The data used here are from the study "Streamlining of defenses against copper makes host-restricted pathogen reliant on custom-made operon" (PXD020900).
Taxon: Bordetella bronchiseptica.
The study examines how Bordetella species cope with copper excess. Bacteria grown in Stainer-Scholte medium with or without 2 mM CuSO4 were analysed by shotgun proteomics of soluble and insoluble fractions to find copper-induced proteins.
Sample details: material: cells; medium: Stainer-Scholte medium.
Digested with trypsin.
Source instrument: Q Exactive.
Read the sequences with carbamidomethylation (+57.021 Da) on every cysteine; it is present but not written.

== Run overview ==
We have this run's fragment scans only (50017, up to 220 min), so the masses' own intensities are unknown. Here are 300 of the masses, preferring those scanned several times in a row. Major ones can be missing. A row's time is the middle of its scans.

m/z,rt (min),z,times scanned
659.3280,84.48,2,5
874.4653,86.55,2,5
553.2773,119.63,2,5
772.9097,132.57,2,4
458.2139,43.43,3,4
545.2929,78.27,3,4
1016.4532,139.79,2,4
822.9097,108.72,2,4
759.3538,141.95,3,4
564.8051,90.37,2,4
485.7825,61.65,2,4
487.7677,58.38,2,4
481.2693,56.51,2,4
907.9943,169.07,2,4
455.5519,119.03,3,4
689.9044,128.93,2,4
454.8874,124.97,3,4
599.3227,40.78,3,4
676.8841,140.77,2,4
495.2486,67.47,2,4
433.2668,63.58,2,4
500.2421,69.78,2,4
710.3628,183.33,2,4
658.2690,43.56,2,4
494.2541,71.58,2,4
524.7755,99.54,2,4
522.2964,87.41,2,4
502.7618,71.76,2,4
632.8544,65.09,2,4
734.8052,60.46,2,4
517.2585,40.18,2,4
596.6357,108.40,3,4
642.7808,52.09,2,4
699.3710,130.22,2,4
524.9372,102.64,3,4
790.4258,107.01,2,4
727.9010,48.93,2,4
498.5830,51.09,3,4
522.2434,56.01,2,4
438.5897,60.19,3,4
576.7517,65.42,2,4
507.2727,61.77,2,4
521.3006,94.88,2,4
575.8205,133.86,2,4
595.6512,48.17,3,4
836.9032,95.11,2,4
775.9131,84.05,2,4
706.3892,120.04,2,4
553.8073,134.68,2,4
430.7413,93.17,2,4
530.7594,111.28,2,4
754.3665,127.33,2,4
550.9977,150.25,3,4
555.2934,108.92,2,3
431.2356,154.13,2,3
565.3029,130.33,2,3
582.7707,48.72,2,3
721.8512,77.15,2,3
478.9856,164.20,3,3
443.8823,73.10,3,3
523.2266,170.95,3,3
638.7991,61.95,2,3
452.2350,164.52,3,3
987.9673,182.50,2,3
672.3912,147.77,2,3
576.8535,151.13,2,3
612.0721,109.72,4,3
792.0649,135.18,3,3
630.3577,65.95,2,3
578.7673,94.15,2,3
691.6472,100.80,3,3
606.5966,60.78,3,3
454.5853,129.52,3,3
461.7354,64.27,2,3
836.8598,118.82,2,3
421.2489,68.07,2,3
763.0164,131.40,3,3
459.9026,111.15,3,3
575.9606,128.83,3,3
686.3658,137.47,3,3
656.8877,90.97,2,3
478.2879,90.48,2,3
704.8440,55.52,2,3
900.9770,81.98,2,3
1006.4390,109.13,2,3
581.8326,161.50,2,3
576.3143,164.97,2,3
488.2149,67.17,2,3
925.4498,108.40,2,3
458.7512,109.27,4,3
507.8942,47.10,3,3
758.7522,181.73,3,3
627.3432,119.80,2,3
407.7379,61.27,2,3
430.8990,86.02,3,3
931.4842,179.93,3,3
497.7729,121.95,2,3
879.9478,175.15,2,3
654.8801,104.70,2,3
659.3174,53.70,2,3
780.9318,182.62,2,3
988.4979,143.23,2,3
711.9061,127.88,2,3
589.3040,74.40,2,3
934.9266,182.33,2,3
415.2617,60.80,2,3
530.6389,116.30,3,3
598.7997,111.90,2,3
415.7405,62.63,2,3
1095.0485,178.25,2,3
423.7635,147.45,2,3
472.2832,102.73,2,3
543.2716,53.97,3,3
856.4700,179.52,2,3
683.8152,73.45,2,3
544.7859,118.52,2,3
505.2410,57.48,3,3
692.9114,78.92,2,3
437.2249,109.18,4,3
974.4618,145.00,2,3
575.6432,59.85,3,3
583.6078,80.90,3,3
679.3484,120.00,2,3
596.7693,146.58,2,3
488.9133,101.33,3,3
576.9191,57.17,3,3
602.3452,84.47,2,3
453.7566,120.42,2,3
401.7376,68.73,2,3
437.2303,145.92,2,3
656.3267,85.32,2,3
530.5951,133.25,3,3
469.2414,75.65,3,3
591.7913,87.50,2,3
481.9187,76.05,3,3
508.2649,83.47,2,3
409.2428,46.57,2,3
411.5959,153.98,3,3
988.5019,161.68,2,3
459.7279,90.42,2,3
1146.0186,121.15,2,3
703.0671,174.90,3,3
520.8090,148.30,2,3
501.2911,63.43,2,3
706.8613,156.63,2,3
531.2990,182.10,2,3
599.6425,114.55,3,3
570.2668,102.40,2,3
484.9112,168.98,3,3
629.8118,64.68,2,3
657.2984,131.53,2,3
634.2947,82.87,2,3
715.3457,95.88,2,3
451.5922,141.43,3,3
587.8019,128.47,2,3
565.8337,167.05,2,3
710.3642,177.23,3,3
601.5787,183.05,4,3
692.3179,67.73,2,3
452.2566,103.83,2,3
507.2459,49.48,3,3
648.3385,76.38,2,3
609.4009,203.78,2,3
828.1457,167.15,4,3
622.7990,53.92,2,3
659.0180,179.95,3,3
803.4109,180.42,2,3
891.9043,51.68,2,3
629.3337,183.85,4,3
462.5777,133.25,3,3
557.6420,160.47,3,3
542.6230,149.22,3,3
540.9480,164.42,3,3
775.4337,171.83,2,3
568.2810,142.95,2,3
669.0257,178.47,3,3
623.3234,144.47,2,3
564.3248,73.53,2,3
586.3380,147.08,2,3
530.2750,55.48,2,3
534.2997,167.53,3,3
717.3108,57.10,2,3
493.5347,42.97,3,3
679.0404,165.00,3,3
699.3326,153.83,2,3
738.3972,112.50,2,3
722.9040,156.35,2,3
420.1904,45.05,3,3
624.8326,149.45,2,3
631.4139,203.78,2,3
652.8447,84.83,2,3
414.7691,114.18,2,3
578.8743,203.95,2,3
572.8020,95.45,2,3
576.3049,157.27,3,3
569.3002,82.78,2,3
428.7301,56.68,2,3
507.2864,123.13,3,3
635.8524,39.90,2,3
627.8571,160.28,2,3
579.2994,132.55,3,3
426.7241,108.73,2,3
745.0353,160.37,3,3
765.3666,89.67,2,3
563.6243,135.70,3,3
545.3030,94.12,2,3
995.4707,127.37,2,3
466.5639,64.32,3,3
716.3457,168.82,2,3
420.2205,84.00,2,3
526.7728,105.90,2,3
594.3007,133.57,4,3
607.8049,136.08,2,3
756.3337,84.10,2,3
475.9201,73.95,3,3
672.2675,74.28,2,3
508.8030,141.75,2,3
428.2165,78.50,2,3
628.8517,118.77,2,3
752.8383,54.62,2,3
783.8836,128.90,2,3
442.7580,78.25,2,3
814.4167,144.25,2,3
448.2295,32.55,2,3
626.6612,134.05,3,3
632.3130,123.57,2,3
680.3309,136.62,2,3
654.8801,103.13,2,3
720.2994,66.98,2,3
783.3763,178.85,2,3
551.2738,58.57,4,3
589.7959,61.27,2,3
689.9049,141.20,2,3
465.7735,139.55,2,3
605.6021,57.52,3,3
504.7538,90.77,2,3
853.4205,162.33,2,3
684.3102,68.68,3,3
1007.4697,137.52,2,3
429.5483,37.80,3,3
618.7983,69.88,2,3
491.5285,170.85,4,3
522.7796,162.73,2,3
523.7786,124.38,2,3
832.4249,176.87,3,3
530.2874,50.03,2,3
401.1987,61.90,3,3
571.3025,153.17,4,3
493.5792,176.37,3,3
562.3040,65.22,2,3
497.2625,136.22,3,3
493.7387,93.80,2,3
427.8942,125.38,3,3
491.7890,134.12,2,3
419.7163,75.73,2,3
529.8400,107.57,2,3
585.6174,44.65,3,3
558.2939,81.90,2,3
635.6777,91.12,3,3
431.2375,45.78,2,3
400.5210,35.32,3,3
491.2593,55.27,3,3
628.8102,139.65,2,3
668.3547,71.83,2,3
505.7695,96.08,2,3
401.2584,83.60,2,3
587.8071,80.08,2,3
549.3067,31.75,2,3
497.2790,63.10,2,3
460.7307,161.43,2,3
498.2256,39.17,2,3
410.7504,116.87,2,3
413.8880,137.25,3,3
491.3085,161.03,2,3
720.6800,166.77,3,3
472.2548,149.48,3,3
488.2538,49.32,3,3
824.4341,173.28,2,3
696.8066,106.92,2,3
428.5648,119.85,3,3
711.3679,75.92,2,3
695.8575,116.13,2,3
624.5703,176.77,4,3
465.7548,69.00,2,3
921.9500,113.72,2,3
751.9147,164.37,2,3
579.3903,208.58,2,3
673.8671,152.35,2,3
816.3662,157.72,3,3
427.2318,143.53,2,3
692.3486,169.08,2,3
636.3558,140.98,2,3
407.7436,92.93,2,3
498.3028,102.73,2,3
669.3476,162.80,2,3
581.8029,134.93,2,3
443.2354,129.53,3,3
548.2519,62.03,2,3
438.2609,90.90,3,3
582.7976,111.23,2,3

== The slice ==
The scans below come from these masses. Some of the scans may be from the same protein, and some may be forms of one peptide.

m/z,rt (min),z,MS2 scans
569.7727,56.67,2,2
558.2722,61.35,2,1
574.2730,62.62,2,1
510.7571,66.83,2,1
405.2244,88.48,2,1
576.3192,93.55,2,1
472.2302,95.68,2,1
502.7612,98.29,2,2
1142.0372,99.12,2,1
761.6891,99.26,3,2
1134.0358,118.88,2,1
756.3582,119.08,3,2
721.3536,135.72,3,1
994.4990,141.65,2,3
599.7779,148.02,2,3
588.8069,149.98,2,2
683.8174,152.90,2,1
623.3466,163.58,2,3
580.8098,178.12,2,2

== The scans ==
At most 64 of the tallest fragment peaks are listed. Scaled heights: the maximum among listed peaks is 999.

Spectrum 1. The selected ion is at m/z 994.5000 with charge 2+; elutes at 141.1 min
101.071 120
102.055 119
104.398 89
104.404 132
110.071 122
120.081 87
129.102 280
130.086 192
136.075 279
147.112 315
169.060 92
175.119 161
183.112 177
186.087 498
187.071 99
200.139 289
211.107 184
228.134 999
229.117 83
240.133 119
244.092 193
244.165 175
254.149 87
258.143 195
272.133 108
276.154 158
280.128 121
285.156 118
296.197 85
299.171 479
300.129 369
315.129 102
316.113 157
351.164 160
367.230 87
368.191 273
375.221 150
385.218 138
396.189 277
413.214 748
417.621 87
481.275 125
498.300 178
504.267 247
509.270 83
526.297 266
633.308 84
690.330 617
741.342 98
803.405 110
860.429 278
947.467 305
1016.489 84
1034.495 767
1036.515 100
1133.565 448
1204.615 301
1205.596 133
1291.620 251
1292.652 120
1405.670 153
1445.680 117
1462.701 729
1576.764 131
Labelled peaks: 147.11 = y1 | 276.15 = y2 | 375.22 = y3 | 504.27 = y4 | 633.31 = y5 | 690.33 = y6 | 803.41 = y7 | 860.43 = y8 | 947.47 = y9 | 1034.50 = y10 | 1133.57 = y11 | 1204.62 = y12 | 1291.62 = y13 | 1405.67 = y14 | 1462.70 = y15 | 228.13 = b2 | 299.17 = b3 | 413.21 = b4 | 526.30 = b5 | 129.10 = y1-H2O | 130.09 = y1-NH3 | 258.14 = y2-H2O | 1016.49 = y10-H2O | 1445.68 = y15-NH3 | 211.11 = b2-NH3 | 396.19 = b4-NH3 | 509.27 = b5-NH3 | 200.14 = a2 | 385.22 = a4 | 498.30 = a5 | 169.06 = internal GE-H2O | 186.09 = internal NA | 187.07 = internal GE | 229.12 = internal EV | 285.16 = internal NIG | 300.13 = internal NAN | 316.11 = internal GEE | 102.06 = immonium E
Peptide matches:
#1 INANIGNSAVSSGIGEEVEK	99%
Protein: Phosphomethylpyrimidine synthase (thiC, Q7WQM6)

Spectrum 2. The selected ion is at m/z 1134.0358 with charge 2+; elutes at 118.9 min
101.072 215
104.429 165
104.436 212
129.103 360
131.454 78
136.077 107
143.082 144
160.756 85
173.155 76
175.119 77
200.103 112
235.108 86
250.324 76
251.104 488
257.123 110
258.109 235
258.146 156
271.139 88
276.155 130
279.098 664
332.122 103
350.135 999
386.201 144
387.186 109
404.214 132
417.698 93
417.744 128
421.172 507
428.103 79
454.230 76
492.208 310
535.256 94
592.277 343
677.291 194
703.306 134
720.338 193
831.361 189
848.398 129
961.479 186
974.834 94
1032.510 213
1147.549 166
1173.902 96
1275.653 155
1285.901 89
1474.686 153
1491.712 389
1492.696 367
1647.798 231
Labelled peaks: 276.16 = y2 | 404.21 = y3 | 535.26 = y4 | 592.28 = y5 | 720.34 = y6 | 848.40 = y7 | 961.48 = y8 | 1032.51 = y9 | 1147.55 = y10 | 1491.71 = y13 | 1647.80 = y15 | 279.10 = b2 | 350.14 = b3 | 421.17 = b4 | 492.21 = b5 | 677.29 = b7 | 129.10 = y1-H2O | 258.15 = y2-H2O | 386.20 = y3-H2O | 387.19 = y3-NH3 | 703.31 = y6-NH3 | 831.36 = y7-NH3 | 1474.69 = y13-NH3 | 332.12 = b3-H2O | 251.10 = a2 | 143.08 = internal AA | 200.10 = internal AQ | 235.11 = internal YA | 257.12 = internal QQ | 258.11 = internal QE | 271.14 = internal AAQ | 101.07 = immonium Q | 136.08 = immonium Y
Peptide matches:
#1 DYAAAQGVSEKDALQQGMQEK	99%
Protein: Phosphomethylpyrimidine synthase (thiC, Q7WQM6)

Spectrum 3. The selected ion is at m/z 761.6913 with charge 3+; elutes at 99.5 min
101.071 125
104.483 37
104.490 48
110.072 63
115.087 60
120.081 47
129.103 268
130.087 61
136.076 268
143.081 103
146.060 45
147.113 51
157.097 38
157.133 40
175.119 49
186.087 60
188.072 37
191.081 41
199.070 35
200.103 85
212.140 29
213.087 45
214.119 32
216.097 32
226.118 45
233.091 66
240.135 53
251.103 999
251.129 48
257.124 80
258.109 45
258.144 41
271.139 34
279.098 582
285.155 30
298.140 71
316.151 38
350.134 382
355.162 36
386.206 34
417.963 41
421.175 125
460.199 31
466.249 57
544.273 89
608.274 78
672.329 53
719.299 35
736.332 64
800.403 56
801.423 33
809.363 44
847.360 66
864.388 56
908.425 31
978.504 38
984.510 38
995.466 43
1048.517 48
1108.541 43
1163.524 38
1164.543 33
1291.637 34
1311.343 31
Relative to scan 2, this peptide measures about 16.00 Da heavier. Recurring here: that scan's b2, b3 and b4. Moved by the same mass: scan 2's y5 to 608.27, y6 to 736.33, y7 to 864.39, y9 to 1048.52, y10 to 1163.52.
Labelled peaks: 147.11 = y1 | 608.27 = y5 | 736.33 = y6 | 864.39 = y7 | 1048.52 = y9 | 1163.52 = y10 | 1291.64 = y11 | 279.10 = b2 | 350.13 = b3 | 421.18 = b4 | 129.10 = y1-H2O | 130.09 = y1-NH3 | 258.14 = y2-H2O | 386.21 = y3-H2O | 544.27 = y5-CH4SO | 672.33 = y6-CH4SO | 719.30 = y6-NH3 | 847.36 = y7-NH3 | 984.51 = y9-CH4SO | 995.47 = b19-H2O^2 | 251.10 = a2 | 115.09 = internal AA-CO | 143.08 = internal AA | 157.10 = internal GV | 186.09 = internal QG | 200.10 = internal AQ | 214.12 = internal AAA | 257.12 = internal QQ | 258.11 = internal QE | 271.14 = internal AAQ | 285.16 = internal QGV | 298.14 = internal VSE-H2O | 316.15 = internal VSE | 101.07 = immonium Q | 136.08 = immonium Y
Peptide matches:
#1 DYAAAQGVSEKDALQQGM[Oxidation]QEK	99%
Protein: Phosphomethylpyrimidine synthase (thiC, Q7WQM6)

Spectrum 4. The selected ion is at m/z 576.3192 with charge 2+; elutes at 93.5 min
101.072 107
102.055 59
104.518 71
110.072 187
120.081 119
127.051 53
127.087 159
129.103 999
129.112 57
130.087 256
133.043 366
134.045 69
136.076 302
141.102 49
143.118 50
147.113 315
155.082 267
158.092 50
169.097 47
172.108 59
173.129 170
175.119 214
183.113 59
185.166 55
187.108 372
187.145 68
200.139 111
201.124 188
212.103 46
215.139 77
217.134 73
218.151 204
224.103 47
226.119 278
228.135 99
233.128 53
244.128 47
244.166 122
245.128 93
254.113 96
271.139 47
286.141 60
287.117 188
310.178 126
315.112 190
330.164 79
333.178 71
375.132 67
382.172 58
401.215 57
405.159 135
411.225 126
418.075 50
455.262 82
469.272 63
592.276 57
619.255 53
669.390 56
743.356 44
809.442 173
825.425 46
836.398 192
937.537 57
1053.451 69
Labelled peaks: 147.11 = y1 | 310.18 = y2 | 411.23 = y3 | 809.44 = y7 | 937.54 = y8 | 469.27 = y8^2 | 129.10 = y1-H2O | 130.09 = y1-NH3 | 187.11 = a2 | 286.14 = internal DGI | 136.08 = immonium Y
Peptide matches:
#1 DVKDGIITYK	85%
#2 something else	15%
Protein: Phosphomethylpyrimidine synthase (thiC, Q7WQM6)

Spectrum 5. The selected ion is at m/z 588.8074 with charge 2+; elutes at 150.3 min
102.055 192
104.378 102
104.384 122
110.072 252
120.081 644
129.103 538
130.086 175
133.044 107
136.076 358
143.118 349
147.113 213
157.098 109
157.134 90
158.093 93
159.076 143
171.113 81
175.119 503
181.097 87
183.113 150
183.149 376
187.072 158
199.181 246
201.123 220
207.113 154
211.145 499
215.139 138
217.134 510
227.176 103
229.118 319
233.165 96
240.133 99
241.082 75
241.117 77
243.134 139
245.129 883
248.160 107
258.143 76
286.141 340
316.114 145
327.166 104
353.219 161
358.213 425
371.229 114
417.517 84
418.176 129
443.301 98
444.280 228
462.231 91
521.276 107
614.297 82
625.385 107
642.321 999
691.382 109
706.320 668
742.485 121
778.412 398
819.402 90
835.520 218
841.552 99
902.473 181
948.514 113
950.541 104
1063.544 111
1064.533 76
Labelled peaks: 175.12 = y1 | 462.23 = y4 | 706.32 = y6 | 819.40 = y7 | 211.15 = b2 | 358.21 = b3 | 158.09 = y1-NH3 | 642.32 = y6-CH4SO | 902.47 = y8-CH4SO | 183.15 = a2 | 120.08 = immonium F
Peptide matches:
#1 LPFIPM[Oxidation]TADR	99%
Protein: Phosphomethylpyrimidine synthase (thiC, Q7WQM6)

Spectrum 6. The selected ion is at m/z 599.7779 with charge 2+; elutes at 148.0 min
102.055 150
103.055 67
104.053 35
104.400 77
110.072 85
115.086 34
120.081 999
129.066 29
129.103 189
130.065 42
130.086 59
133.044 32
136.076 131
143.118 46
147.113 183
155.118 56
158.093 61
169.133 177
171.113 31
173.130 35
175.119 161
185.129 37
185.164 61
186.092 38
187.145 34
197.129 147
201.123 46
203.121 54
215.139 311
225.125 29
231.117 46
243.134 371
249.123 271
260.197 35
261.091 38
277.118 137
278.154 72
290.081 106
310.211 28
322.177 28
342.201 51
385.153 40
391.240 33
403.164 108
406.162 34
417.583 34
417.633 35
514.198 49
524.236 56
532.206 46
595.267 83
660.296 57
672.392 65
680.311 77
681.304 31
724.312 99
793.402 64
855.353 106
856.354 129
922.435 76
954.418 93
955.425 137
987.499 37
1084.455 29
Labelled peaks: 147.11 = y1 | 278.15 = y2 | 391.24 = y3 | 680.31 = y5 | 793.40 = y6 | 922.44 = y7 | 277.12 = b2 | 406.16 = b3 | 129.10 = y1-H2O | 130.09 = y1-NH3 | 249.12 = a2 | 385.15 = internal EIC-H2O | 403.16 = internal EIC | 532.21 = internal EEIC | 102.06 = immonium E | 104.05 = immonium M | 120.08 = immonium F | 133.04 = immonium C(cam)
Peptide matches:
#1 FEEICEIMK	99%
Protein: Phosphomethylpyrimidine synthase (thiC, Q7WQM6)

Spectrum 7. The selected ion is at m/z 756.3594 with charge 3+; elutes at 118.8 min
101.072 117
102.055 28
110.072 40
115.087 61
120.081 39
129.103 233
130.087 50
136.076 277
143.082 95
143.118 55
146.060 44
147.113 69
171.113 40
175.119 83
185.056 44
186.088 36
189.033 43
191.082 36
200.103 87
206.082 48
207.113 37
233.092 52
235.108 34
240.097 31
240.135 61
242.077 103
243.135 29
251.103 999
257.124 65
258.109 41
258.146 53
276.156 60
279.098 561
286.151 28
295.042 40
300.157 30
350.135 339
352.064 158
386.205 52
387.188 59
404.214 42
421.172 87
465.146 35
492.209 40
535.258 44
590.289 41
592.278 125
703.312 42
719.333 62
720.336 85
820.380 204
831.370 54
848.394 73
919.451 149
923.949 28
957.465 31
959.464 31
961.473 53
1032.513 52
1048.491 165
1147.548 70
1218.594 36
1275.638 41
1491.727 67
Same neutral mass as scan 2, at another charge and at about the same time. The peaks in common include that scan's y4, y5, y6, y7, y8, y9, y10 and y13.
Labelled peaks: 147.11 = y1 | 276.16 = y2 | 404.21 = y3 | 535.26 = y4 | 592.28 = y5 | 720.34 = y6 | 848.39 = y7 | 961.47 = y8 | 1032.51 = y9 | 1147.55 = y10 | 1275.64 = y11 | 1491.73 = y13 | 923.95 = y17^2 | 959.46 = y18^2 | 279.10 = b2 | 350.14 = b3 | 421.17 = b4 | 492.21 = b5 | 129.10 = y1-H2O | 130.09 = y1-NH3 | 258.15 = y2-H2O | 386.21 = y3-H2O | 387.19 = y3-NH3 | 703.31 = y6-NH3 | 831.37 = y7-NH3 | 251.10 = a2 | 115.09 = internal AA-CO | 143.08 = internal AA | 186.09 = internal QG | 200.10 = internal AQ | 207.11 = internal YA-CO | 235.11 = internal YA | 240.10 = internal QE-H2O | 257.12 = internal QQ | 258.11 = internal QE | 300.16 = internal DAL | 101.07 = immonium Q | 102.06 = immonium E | 136.08 = immonium Y
Peptide matches:
#1 DYAAAQGVSEKDALQQGMQEK	99%
Protein: Phosphomethylpyrimidine synthase (thiC, Q7WQM6)

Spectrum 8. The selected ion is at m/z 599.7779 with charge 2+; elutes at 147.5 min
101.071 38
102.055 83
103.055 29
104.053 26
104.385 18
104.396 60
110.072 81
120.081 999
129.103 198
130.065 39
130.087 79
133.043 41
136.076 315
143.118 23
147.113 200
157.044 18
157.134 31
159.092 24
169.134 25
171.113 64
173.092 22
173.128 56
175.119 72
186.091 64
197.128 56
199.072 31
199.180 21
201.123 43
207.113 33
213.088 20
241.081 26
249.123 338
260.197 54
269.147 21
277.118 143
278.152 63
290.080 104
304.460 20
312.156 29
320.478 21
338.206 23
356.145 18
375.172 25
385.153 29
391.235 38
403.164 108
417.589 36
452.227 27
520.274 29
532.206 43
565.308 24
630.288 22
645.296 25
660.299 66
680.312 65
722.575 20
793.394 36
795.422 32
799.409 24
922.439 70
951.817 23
Same precursor as scan 6. Recurring here: that scan's b2, y1, y2, y3, y5, y6 and y7.
Labelled peaks: 147.11 = y1 | 278.15 = y2 | 391.24 = y3 | 520.27 = y4 | 680.31 = y5 | 793.39 = y6 | 922.44 = y7 | 277.12 = b2 | 129.10 = y1-H2O | 130.09 = y1-NH3 | 249.12 = a2 | 290.08 = internal CE | 385.15 = internal EIC-H2O | 403.16 = internal EIC | 532.21 = internal EEIC | 102.06 = immonium E | 104.05 = immonium M | 120.08 = immonium F | 133.04 = immonium C(cam)
Peptide matches:
#1 FEEICEIMK	99%
Protein: Phosphomethylpyrimidine synthase (thiC, Q7WQM6)

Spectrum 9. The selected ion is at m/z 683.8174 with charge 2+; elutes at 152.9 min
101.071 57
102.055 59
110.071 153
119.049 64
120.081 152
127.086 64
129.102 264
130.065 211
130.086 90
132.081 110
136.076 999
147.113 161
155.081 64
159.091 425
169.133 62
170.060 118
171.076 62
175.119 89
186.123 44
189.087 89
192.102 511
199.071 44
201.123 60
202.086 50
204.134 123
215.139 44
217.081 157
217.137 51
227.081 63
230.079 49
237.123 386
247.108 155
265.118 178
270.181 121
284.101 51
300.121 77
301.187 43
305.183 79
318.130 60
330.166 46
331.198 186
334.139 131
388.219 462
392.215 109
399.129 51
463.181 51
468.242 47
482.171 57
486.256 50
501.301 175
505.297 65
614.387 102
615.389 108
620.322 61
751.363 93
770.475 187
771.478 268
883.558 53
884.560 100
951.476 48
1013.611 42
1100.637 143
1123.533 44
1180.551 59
Labelled peaks: 147.11 = y1 | 204.13 = y2 | 305.18 = y3 | 392.22 = y4 | 505.30 = y5 | 620.32 = y6 | 751.36 = y7 | 951.48 = y9 | 1123.53 = y11 | 1180.55 = y12 | 129.10 = y1-H2O | 130.09 = y1-NH3 | 186.12 = y2-H2O | 159.09 = immonium W
Peptide matches:
#1 WGGDTVMDLSTGK	99%
Protein: Phosphomethylpyrimidine synthase (thiC, Q7WQM6)
Another precursor seems to contribute: YTSEIGVIIGPSK/2 at m/z 682.38, with 265.12 = b2 | 331.20 = y3 | 388.22 = y4 | 501.30 = y5 | 614.39 = y6 | 770.48 = y8 | 883.56 = y9

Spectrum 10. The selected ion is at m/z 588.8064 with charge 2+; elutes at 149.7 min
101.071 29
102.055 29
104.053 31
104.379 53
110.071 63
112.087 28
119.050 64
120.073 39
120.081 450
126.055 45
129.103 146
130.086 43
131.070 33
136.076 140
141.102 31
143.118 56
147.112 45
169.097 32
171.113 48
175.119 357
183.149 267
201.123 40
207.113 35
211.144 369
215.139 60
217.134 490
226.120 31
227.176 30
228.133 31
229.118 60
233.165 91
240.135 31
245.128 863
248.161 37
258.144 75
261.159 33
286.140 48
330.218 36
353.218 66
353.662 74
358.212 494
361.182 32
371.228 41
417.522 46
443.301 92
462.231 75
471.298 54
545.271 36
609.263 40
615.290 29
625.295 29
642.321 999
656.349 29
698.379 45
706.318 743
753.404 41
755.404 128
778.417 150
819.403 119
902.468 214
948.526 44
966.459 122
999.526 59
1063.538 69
Same precursor as scan 5. Recurring here: that scan's b2, b3, y1, y4, y6 and y7.
Labelled peaks: 175.12 = y1 | 361.18 = y3 | 462.23 = y4 | 609.26 = y5 | 706.32 = y6 | 353.66 = y6^2 | 819.40 = y7 | 211.14 = b2 | 358.21 = b3 | 471.30 = b4 | 545.27 = y5-CH4SO | 642.32 = y6-CH4SO | 755.40 = y7-CH4SO | 902.47 = y8-CH4SO | 999.53 = y9-CH4SO | 183.15 = a2 | 330.22 = a3 | 443.30 = a4 | 217.13 = internal PF-CO | 233.17 = internal FI-CO | 245.13 = internal PF | 261.16 = internal FI | 104.05 = immonium M | 112.09 = immonium R-NH3 | 120.08 = immonium F
Peptide matches:
#1 LPFIPM[Oxidation]TADR	99%
Protein: Phosphomethylpyrimidine synthase (thiC, Q7WQM6)

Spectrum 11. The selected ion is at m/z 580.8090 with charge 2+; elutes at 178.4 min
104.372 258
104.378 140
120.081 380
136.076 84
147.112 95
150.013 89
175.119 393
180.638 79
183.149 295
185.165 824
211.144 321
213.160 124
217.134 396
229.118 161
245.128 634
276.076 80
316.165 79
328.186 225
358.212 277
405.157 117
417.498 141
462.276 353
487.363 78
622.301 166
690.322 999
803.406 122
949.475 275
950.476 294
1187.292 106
Relative to scan 10, this peptide measures about 15.99 Da lighter. Shared peaks include that scan's b2, b3 and y1. Moved by the same mass: that scan's y6 to 690.32, y7 to 803.41.
Labelled peaks: 175.12 = y1 | 690.32 = y6 | 803.41 = y7 | 950.48 = y8 | 211.14 = b2 | 358.21 = b3 | 183.15 = a2 | 217.13 = internal PF-CO | 245.13 = internal PF | 120.08 = immonium F
Peptide matches:
#1 LPFIPMTADR	90%
Protein: Phosphomethylpyrimidine synthase (thiC, Q7WQM6)

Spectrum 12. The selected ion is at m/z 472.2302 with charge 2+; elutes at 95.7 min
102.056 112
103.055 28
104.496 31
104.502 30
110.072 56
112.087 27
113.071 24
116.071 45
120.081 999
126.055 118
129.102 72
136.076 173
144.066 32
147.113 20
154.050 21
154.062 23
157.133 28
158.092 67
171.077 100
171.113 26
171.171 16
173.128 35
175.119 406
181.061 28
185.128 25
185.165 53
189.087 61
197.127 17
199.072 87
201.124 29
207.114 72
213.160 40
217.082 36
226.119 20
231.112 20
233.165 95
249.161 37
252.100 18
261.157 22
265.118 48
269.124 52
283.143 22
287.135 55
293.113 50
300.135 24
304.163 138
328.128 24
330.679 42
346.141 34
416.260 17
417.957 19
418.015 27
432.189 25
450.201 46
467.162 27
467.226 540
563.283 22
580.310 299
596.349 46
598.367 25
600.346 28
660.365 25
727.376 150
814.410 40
Labelled peaks: 175.12 = y1 | 304.16 = y2 | 467.23 = y3 | 580.31 = y4 | 727.38 = y5 | 814.41 = y6 | 217.08 = b2 | 158.09 = y1-NH3 | 287.14 = y2-NH3 | 450.20 = y3-NH3 | 563.28 = y4-NH3 | 199.07 = b2-H2O | 346.14 = b3-H2O | 102.06 = a1 | 189.09 = a2 | 233.17 = internal FL-CO | 261.16 = internal FL | 265.12 = internal YE-CO | 293.11 = internal YE | 112.09 = immonium R-NH3 | 120.08 = immonium F | 136.08 = immonium Y
Peptide matches:
#1 ESFLYER	99%
Protein: Phosphomethylpyrimidine synthase (thiC, Q7WQM6)

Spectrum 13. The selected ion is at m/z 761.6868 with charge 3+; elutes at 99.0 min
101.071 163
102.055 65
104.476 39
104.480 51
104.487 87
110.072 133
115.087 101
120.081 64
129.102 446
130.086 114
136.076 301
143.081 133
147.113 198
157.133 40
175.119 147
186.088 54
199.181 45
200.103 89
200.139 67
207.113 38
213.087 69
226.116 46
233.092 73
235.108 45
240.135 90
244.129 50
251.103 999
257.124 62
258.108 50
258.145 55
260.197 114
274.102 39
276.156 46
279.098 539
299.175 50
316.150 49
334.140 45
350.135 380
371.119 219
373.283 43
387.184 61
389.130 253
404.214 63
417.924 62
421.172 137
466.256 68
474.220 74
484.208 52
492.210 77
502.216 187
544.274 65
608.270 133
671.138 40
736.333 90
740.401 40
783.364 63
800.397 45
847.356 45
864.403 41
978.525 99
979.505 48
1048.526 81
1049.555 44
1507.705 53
Same precursor as scan 3. The peaks in common include that scan's b2, b3, b4, y1, y5 and y6.
Labelled peaks: 147.11 = y1 | 276.16 = y2 | 404.21 = y3 | 608.27 = y5 | 736.33 = y6 | 1507.71 = y13 | 279.10 = b2 | 350.14 = b3 | 421.17 = b4 | 492.21 = b5 | 129.10 = y1-H2O | 130.09 = y1-NH3 | 258.15 = y2-H2O | 387.18 = y3-NH3 | 544.27 = y5-CH4SO | 800.40 = y7-CH4SO | 847.36 = y7-NH3 | 251.10 = a2 | 115.09 = internal AA-CO | 143.08 = internal AA | 186.09 = internal QG | 200.10 = internal AQ | 207.11 = internal YA-CO | 235.11 = internal YA | 244.13 = internal KD | 257.12 = internal QQ | 258.11 = internal QE | 316.15 = internal VSE | 101.07 = immonium Q | 102.06 = immonium E | 136.08 = immonium Y
Peptide matches:
#1 DYAAAQGVSEKDALQQGM[Oxidation]QEK	99%
Protein: Phosphomethylpyrimidine synthase (thiC, Q7WQM6)

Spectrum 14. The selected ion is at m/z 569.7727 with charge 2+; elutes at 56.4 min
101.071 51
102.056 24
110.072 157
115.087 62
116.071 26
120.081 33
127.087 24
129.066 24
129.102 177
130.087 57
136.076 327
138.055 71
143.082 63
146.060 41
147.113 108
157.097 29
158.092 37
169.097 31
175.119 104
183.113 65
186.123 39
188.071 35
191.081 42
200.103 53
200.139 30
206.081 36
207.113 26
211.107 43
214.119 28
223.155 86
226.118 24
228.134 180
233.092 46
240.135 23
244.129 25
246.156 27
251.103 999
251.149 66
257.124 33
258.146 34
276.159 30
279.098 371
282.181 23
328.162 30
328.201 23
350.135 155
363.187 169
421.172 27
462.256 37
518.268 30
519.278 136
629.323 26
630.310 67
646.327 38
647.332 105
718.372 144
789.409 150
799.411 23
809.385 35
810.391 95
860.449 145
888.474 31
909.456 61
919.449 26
Against scan 7, this peptide measures about 1128.53 Da lighter. Shared peaks include that scan's b2, b3, b4, y1 and y2.
Labelled peaks: 147.11 = y1 | 276.16 = y2 | 363.19 = y3 | 462.26 = y4 | 519.28 = y5 | 647.33 = y6 | 718.37 = y7 | 789.41 = y8 | 860.45 = y9 | 279.10 = b2 | 350.14 = b3 | 421.17 = b4 | 129.10 = y1-H2O | 130.09 = y1-NH3 | 258.15 = y2-H2O | 629.32 = y6-H2O | 630.31 = y6-NH3 | 251.10 = a2 | 115.09 = internal AA-CO | 143.08 = internal AA | 157.10 = internal GV | 200.10 = internal AQ | 214.12 = internal AAA | 226.12 = internal GVS-H2O | 244.13 = internal GVS | 257.12 = internal AQG | 328.16 = internal AAQG | 101.07 = immonium Q | 102.06 = immonium E | 136.08 = immonium Y
Peptide matches:
#1 DYAAAQGVSEK	99%
Protein: Phosphomethylpyrimidine synthase (thiC, Q7WQM6)

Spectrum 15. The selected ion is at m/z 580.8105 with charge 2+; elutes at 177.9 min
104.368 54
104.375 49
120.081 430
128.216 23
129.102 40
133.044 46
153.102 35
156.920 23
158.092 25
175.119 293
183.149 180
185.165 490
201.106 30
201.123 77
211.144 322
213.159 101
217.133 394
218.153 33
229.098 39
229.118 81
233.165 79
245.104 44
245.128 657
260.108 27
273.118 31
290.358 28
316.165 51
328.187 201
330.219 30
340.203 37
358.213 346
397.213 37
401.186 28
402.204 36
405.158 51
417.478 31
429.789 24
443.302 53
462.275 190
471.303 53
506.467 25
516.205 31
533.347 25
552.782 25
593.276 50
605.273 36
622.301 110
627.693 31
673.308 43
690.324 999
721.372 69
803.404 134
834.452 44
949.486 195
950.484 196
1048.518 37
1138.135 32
Same precursor as scan 11. The peaks in common include scan 11's b2, b3, y1, y6, y7 and y8.
Labelled peaks: 175.12 = y1 | 593.28 = y5 | 690.32 = y6 | 803.40 = y7 | 402.20 = y7^2 | 950.48 = y8 | 211.14 = b2 | 358.21 = b3 | 471.30 = b4 | 158.09 = y1-NH3 | 273.12 = y2-NH3 | 673.31 = y6-NH3 | 340.20 = b3-H2O | 183.15 = a2 | 330.22 = a3 | 443.30 = a4 | 217.13 = internal PF-CO | 245.13 = internal PF | 401.19 = internal PMTA | 120.08 = immonium F
Peptide matches:
#1 LPFIPMTADR	99%
Protein: Phosphomethylpyrimidine synthase (thiC, Q7WQM6)
Another precursor seems to contribute: VIDLVCPFAK/2 at m/z 581.32, with 213.16 = b2 | 328.19 = b3 | 462.28 = y4 | 622.30 = y5 | 721.37 = y6 | 834.45 = y7 | 949.49 = y8

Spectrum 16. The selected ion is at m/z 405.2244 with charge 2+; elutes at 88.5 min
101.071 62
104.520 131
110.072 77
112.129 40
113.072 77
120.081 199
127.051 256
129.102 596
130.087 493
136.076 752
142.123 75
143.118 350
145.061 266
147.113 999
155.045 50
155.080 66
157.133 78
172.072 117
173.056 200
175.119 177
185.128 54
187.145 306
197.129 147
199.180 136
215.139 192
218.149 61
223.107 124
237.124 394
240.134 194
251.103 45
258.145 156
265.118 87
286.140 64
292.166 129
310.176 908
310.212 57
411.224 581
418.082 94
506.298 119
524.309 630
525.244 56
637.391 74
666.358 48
Compared with scan 4, this peptide measures about 342.19 Da lighter. The peaks in common include scan 4's y1, y2 and y3.
Labelled peaks: 147.11 = y1 | 310.18 = y2 | 411.22 = y3 | 524.31 = y4 | 637.39 = y5 | 173.06 = b2 | 286.14 = b3 | 129.10 = y1-H2O | 130.09 = y1-NH3 | 292.17 = y2-H2O | 506.30 = y4-H2O | 155.05 = b2-H2O | 145.06 = a2 | 258.15 = a3 | 187.15 = internal IT-CO | 197.13 = internal IT-H2O | 215.14 = internal IT | 237.12 = internal TY-CO | 265.12 = internal TY | 136.08 = immonium Y
Peptide matches:
#1 DGIITYK	99%
Protein: Phosphomethylpyrimidine synthase (thiC, Q7WQM6)

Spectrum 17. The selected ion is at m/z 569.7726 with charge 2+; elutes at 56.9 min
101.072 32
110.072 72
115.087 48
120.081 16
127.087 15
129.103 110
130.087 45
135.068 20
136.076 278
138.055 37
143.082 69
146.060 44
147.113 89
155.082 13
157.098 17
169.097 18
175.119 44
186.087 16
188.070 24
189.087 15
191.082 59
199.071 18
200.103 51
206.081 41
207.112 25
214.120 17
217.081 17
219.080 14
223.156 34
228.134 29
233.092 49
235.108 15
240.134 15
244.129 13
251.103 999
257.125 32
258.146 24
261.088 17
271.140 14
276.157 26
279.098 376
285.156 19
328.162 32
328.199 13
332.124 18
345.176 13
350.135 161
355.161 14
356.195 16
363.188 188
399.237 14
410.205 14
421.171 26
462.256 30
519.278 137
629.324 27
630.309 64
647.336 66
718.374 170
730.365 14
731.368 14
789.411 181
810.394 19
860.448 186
The same precursor as scan 14. The peaks in common include scan 14's y2, y3, y4, y5, y6, y7, y8 and y9.
Labelled peaks: 147.11 = y1 | 276.16 = y2 | 363.19 = y3 | 462.26 = y4 | 519.28 = y5 | 647.34 = y6 | 718.37 = y7 | 789.41 = y8 | 860.45 = y9 | 279.10 = b2 | 350.14 = b3 | 421.17 = b4 | 129.10 = y1-H2O | 130.09 = y1-NH3 | 258.15 = y2-H2O | 345.18 = y3-H2O | 629.32 = y6-H2O | 630.31 = y6-NH3 | 261.09 = b2-H2O | 332.12 = b3-H2O | 251.10 = a2 | 115.09 = internal AA-CO | 143.08 = internal AA | 157.10 = internal GV | 186.09 = internal QG | 189.09 = internal SE-CO | 199.07 = internal SE-H2O | 200.10 = internal AQ | 207.11 = internal YA-CO | 214.12 = internal AAA | 217.08 = internal SE | 235.11 = internal YA | 244.13 = internal GVS | 257.13 = internal AQG | 271.14 = internal AAQ | 285.16 = internal QGV | 328.16 = internal AAQG | 356.20 = internal AQGV | 101.07 = immonium Q | 136.08 = immonium Y
Peptide matches:
#1 DYAAAQGVSEK	99%
Protein: Phosphomethylpyrimidine synthase (thiC, Q7WQM6)

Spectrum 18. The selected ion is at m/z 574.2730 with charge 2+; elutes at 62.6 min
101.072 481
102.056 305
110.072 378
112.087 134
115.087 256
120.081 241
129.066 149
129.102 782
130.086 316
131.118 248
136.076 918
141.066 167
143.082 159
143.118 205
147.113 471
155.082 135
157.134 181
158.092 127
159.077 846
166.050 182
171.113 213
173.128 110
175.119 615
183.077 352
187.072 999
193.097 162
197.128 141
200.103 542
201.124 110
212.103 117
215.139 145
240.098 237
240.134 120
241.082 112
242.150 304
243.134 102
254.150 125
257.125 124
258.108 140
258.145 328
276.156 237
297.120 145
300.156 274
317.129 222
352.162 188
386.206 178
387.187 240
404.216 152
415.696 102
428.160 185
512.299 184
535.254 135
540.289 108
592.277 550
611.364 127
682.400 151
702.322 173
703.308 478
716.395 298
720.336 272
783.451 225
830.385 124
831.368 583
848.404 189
Compared with scan 7, the neutral mass is about 1119.52 Da lighter. Recurring here: that scan's y1, y2, y3, y4, y5 and y6.
Labelled peaks: 147.11 = y1 | 276.16 = y2 | 404.22 = y3 | 535.25 = y4 | 592.28 = y5 | 720.34 = y6 | 187.07 = b2 | 300.16 = b3 | 129.10 = y1-H2O | 130.09 = y1-NH3 | 258.15 = y2-H2O | 386.21 = y3-H2O | 387.19 = y3-NH3 | 702.32 = y6-H2O | 703.31 = y6-NH3 | 352.16 = y6-NH3^2 | 830.39 = y7-H2O | 831.37 = y7-NH3 | 415.70 = y7-H2O^2 | 159.08 = a2 | 317.13 = internal QGM | 101.07 = immonium Q | 102.06 = immonium E
Peptide matches:
#1 DALQQGMQEK	99%
Protein: Phosphomethylpyrimidine synthase (thiC, Q7WQM6)

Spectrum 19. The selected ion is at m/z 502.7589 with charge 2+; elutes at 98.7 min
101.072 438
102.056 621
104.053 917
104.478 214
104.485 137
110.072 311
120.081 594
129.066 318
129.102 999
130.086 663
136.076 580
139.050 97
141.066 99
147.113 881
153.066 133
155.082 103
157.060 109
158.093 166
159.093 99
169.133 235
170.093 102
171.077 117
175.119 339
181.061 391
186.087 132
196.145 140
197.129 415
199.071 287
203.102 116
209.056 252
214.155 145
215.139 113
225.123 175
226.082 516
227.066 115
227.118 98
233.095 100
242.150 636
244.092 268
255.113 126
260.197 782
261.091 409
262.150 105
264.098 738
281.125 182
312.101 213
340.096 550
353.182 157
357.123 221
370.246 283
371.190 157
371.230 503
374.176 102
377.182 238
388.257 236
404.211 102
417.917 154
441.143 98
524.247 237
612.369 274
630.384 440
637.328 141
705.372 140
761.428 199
Labelled peaks: 147.11 = y1 | 260.20 = y2 | 388.26 = y3 | 630.38 = y5 | 761.43 = y6 | 244.09 = b2 | 129.10 = y1-H2O | 130.09 = y1-NH3 | 370.25 = y3-H2O | 371.23 = y3-NH3 | 612.37 = y5-H2O | 226.08 = b2-H2O | 227.07 = b2-NH3 | 357.12 = b3-H2O | 102.06 = a1 | 374.18 = internal MEL | 101.07 = immonium Q | 104.05 = immonium M
Peptide matches:
#1 ENMELQLK	99%
Protein: Phosphomethylpyrimidine synthase (thiC, Q7WQM6)

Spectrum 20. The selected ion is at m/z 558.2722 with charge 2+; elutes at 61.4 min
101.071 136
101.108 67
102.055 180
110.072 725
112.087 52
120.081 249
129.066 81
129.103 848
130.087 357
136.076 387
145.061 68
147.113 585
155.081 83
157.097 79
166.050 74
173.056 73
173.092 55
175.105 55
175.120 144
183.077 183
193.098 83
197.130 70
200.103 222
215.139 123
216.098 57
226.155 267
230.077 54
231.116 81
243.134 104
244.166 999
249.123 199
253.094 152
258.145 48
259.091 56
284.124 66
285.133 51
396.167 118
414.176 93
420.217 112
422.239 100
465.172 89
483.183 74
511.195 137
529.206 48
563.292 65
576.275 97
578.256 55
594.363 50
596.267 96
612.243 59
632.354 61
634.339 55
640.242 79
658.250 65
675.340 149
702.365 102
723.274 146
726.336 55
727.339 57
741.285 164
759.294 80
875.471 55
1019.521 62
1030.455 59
Labelled peaks: 147.11 = y1 | 244.17 = y2 | 702.37 = y6 | 420.22 = y7^2 | 414.18 = b3 | 529.21 = b4 | 658.25 = b5 | 759.29 = b6 | 129.10 = y1-H2O | 130.09 = y1-NH3 | 226.16 = y2-H2O | 396.17 = b3-H2O | 511.20 = b4-H2O | 640.24 = b5-H2O | 741.29 = b6-H2O | 102.06 = a1 | 249.12 = a2 | 197.13 = internal TL-H2O | 215.14 = internal TL | 253.09 = internal HD | 285.13 = internal FH | 483.18 = internal HDET | 101.11 = immonium K | 110.07 = immonium H | 120.08 = immonium F
Peptide matches:
#1 EFHDETLPK	99%
Protein: Phosphomethylpyrimidine synthase (thiC, Q7WQM6)

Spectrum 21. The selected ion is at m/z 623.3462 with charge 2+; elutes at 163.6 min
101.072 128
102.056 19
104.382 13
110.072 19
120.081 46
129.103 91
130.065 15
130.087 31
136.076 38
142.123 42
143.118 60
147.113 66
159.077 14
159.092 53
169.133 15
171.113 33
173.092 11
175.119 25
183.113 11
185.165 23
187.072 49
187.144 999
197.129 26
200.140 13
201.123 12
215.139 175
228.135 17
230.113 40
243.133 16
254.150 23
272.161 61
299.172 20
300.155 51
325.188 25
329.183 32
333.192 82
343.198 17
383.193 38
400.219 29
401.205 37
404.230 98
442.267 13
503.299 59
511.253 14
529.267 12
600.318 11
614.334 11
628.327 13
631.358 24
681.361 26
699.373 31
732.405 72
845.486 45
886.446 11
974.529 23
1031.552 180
Labelled peaks: 147.11 = y1 | 333.19 = y2 | 404.23 = y3 | 503.30 = y4 | 631.36 = y5 | 732.41 = y6 | 845.49 = y7 | 974.53 = y8 | 1031.55 = y9 | 215.14 = b2 | 272.16 = b3 | 401.21 = b4 | 129.10 = y1-H2O | 130.09 = y1-NH3 | 197.13 = b2-H2O | 254.15 = b3-H2O | 383.19 = b4-H2O | 187.14 = a2 | 143.12 = internal LG-CO | 159.08 = internal GE-CO | 171.11 = internal LG | 187.07 = internal GE | 200.14 = internal QV-CO | 228.14 = internal QV | 230.11 = internal TQ | 243.13 = internal EL | 299.17 = internal QVA | 300.16 = internal LGE | 325.19 = internal LTQ-H2O | 329.18 = internal TQV | 343.20 = internal LTQ | 400.22 = internal TQVA | 442.27 = internal LTQV | 101.07 = immonium Q | 102.06 = immonium E | 159.09 = immonium W
Peptide matches:
#1 TLGELTQVAWK	99%
Protein: Phosphomethylpyrimidine synthase (thiC, Q7WQM6)

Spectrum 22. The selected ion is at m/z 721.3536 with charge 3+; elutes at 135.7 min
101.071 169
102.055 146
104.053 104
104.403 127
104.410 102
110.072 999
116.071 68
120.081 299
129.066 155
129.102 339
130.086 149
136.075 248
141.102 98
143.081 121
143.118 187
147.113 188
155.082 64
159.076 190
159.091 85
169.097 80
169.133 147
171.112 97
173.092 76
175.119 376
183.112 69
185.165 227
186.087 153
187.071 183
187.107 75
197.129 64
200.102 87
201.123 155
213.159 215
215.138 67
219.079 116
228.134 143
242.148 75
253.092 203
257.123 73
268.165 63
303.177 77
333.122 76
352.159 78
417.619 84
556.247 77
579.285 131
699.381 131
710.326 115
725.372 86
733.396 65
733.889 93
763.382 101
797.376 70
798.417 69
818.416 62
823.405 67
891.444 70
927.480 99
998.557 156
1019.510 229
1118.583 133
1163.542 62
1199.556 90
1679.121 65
Labelled peaks: 147.11 = y1 | 763.38 = y6 | 253.09 = b2 | 352.16 = b3 | 579.29 = b5 | 710.33 = b6 | 823.41 = b7 | 1163.54 = b11 | 129.10 = y1-H2O | 130.09 = y1-NH3 | 699.38 = y6-CH4SO | 101.07 = immonium Q | 102.06 = immonium E | 104.05 = immonium M | 110.07 = immonium H
Peptide matches:
#1 HDVQVMIEGPGHVPM[Oxidation]QMIK	55%
#2 HDVQVMIEGPGHVPMQM[Oxidation]IK	35%
Protein: Phosphomethylpyrimidine synthase (thiC, Q7WQM6)

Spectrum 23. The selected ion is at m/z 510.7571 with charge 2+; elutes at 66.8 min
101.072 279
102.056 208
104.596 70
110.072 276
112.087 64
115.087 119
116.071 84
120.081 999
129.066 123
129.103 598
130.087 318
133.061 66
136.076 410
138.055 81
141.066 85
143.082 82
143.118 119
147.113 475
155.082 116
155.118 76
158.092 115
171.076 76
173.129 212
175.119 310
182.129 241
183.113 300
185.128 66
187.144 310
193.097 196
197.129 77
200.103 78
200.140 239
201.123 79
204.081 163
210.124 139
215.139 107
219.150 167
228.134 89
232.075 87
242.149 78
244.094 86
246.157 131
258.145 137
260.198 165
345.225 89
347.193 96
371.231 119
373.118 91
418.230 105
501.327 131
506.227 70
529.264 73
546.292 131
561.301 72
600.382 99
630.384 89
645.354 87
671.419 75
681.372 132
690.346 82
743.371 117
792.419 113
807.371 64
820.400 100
Relative to scan 19, the neutral mass is about 16.00 Da heavier. Recurring here: scan 19's b2, y1, y2 and y5.
Labelled peaks: 147.11 = y1 | 260.20 = y2 | 630.38 = y5 | 244.09 = b2 | 129.10 = y1-H2O | 130.09 = y1-NH3 | 371.23 = y3-NH3 | 373.12 = b3-H2O | 102.06 = a1 | 101.07 = immonium Q
Peptide matches:
#1 ENM[Oxidation]ELQLK	99%
Protein: Phosphomethylpyrimidine synthase (thiC, Q7WQM6)
Another precursor seems to contribute: QVFVQAAEK/2 at m/z 510.28, with 228.13 = b2 | 347.19 = y3 | 418.23 = y4 | 546.29 = y5 | 645.35 = y6

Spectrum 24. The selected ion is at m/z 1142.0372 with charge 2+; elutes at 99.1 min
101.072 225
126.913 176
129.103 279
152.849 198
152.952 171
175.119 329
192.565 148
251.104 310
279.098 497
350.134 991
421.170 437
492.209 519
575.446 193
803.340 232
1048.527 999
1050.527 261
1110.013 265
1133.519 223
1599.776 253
The same neutral mass as scan 3, at another charge and at about the same time. Shared peaks include that scan's b2, b3 and b4.
Labelled peaks: 279.10 = b2 | 350.13 = b3 | 421.17 = b4 | 492.21 = b5 | 129.10 = y1-H2O | 251.10 = a2 | 1133.52 = prec-NH3^2 | 101.07 = immonium Q
Peptide matches:
#1 DYAAAQGVSEKDALQQGM[Oxidation]QEK	90%
Protein: Phosphomethylpyrimidine synthase (thiC, Q7WQM6)

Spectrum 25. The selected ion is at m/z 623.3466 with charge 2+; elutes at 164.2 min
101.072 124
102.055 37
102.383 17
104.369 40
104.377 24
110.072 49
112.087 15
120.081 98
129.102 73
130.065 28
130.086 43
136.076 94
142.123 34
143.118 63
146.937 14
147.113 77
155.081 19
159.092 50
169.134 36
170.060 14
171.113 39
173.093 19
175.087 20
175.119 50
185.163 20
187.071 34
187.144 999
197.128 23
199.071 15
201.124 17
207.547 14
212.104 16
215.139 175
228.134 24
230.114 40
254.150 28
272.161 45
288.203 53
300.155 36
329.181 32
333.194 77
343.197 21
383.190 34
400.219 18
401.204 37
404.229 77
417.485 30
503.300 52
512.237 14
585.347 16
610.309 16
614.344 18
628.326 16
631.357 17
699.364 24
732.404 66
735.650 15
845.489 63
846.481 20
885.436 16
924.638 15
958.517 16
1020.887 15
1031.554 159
The same precursor as scan 21. The peaks in common include scan 21's y1, y2, y3, y4, y5, y6, y7 and y9.
Labelled peaks: 147.11 = y1 | 333.19 = y2 | 404.23 = y3 | 503.30 = y4 | 631.36 = y5 | 732.40 = y6 | 845.49 = y7 | 1031.55 = y9 | 215.14 = b2 | 272.16 = b3 | 401.20 = b4 | 129.10 = y1-H2O | 130.09 = y1-NH3 | 197.13 = b2-H2O | 254.15 = b3-H2O | 383.19 = b4-H2O | 187.14 = a2 | 614.34 = prec-H2O^2 | 143.12 = internal LG-CO | 171.11 = internal LG | 187.07 = internal GE | 212.10 = internal TQ-H2O | 228.13 = internal QV | 230.11 = internal TQ | 300.16 = internal LGE | 329.18 = internal TQV | 343.20 = internal LTQ | 400.22 = internal TQVA | 101.07 = immonium Q | 102.06 = immonium E | 159.09 = immonium W
Peptide matches:
#1 TLGELTQVAWK	99%
Protein: Phosphomethylpyrimidine synthase (thiC, Q7WQM6)

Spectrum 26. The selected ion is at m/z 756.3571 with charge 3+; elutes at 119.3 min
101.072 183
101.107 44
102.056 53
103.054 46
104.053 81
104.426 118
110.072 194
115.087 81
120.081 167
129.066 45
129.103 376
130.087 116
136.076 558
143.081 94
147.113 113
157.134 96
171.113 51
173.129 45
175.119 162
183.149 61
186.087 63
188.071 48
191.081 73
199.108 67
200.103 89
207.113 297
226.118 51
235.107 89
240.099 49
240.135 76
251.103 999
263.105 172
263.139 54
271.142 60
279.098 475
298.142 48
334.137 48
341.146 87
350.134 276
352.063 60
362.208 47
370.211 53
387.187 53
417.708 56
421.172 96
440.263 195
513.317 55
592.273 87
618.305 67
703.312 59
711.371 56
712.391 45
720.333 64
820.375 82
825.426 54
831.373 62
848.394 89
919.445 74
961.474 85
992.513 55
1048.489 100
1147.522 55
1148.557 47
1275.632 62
The same precursor as scan 7. The peaks in common include that scan's b3, b4, y1, y5, y6, y7, y8 and y11.
Labelled peaks: 147.11 = y1 | 592.27 = y5 | 720.33 = y6 | 848.39 = y7 | 961.47 = y8 | 1275.63 = y11 | 279.10 = b2 | 350.13 = b3 | 421.17 = b4 | 129.10 = y1-H2O | 130.09 = y1-NH3 | 387.19 = y3-NH3 | 703.31 = y6-NH3 | 831.37 = y7-NH3 | 251.10 = a2 | 115.09 = internal AA-CO | 143.08 = internal AA | 186.09 = internal QG | 200.10 = internal AQ | 207.11 = internal YA-CO | 235.11 = internal YA | 271.14 = internal AAQ | 370.21 = internal LQQ | 101.07 = immonium Q | 101.11 = immonium K | 102.06 = immonium E | 104.05 = immonium M | 136.08 = immonium Y
Peptide matches:
#1 DYAAAQGVSEKDALQQGMQEK	99%
Protein: Phosphomethylpyrimidine synthase (thiC, Q7WQM6)

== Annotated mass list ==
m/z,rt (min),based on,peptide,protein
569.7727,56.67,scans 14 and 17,DYAAAQGVSEK,thiC
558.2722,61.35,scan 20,EFHDETLPK,thiC
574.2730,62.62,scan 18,DALQQGMQEK,thiC
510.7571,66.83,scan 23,ENM[Oxidation]ELQLK,thiC
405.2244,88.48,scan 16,DGIITYK,thiC
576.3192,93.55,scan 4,DVKDGIITYK,thiC
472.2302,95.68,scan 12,ESFLYER,thiC
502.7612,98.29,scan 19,ENMELQLK,thiC
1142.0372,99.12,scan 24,DYAAAQGVSEKDALQQGM[Oxidation]QEK,thiC
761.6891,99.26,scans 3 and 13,DYAAAQGVSEKDALQQGM[Oxidation]QEK,thiC
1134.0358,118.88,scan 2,DYAAAQGVSEKDALQQGMQEK,thiC
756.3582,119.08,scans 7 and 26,DYAAAQGVSEKDALQQGMQEK,thiC
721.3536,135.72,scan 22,HDVQVMIEGPGHVPM[Oxidation]QMIK (site uncertain),thiC
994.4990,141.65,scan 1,INANIGNSAVSSGIGEEVEK,thiC
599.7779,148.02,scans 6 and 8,FEEICEIMK,thiC
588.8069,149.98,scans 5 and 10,LPFIPM[Oxidation]TADR,thiC
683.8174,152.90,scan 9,WGGDTVMDLSTGK,thiC
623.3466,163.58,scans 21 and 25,TLGELTQVAWK,thiC
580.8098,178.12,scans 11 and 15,LPFIPMTADR,thiC

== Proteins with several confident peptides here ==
- Scans 1, 2, 3, 4, 5, 6, 7, 8, 9, 10, 11, 12, 13, 14, 15, 16, 17, 18, 19, 20, 21, 22, 23, 24, 25 and 26: 14 peptides of Phosphomethylpyrimidine synthase (thiC, Q7WQM6). These scans cover residues 239-258, 265-277, 341-350, 372-387, 418-455, 512-521, 567-575 and 602-622 of its 637 residues.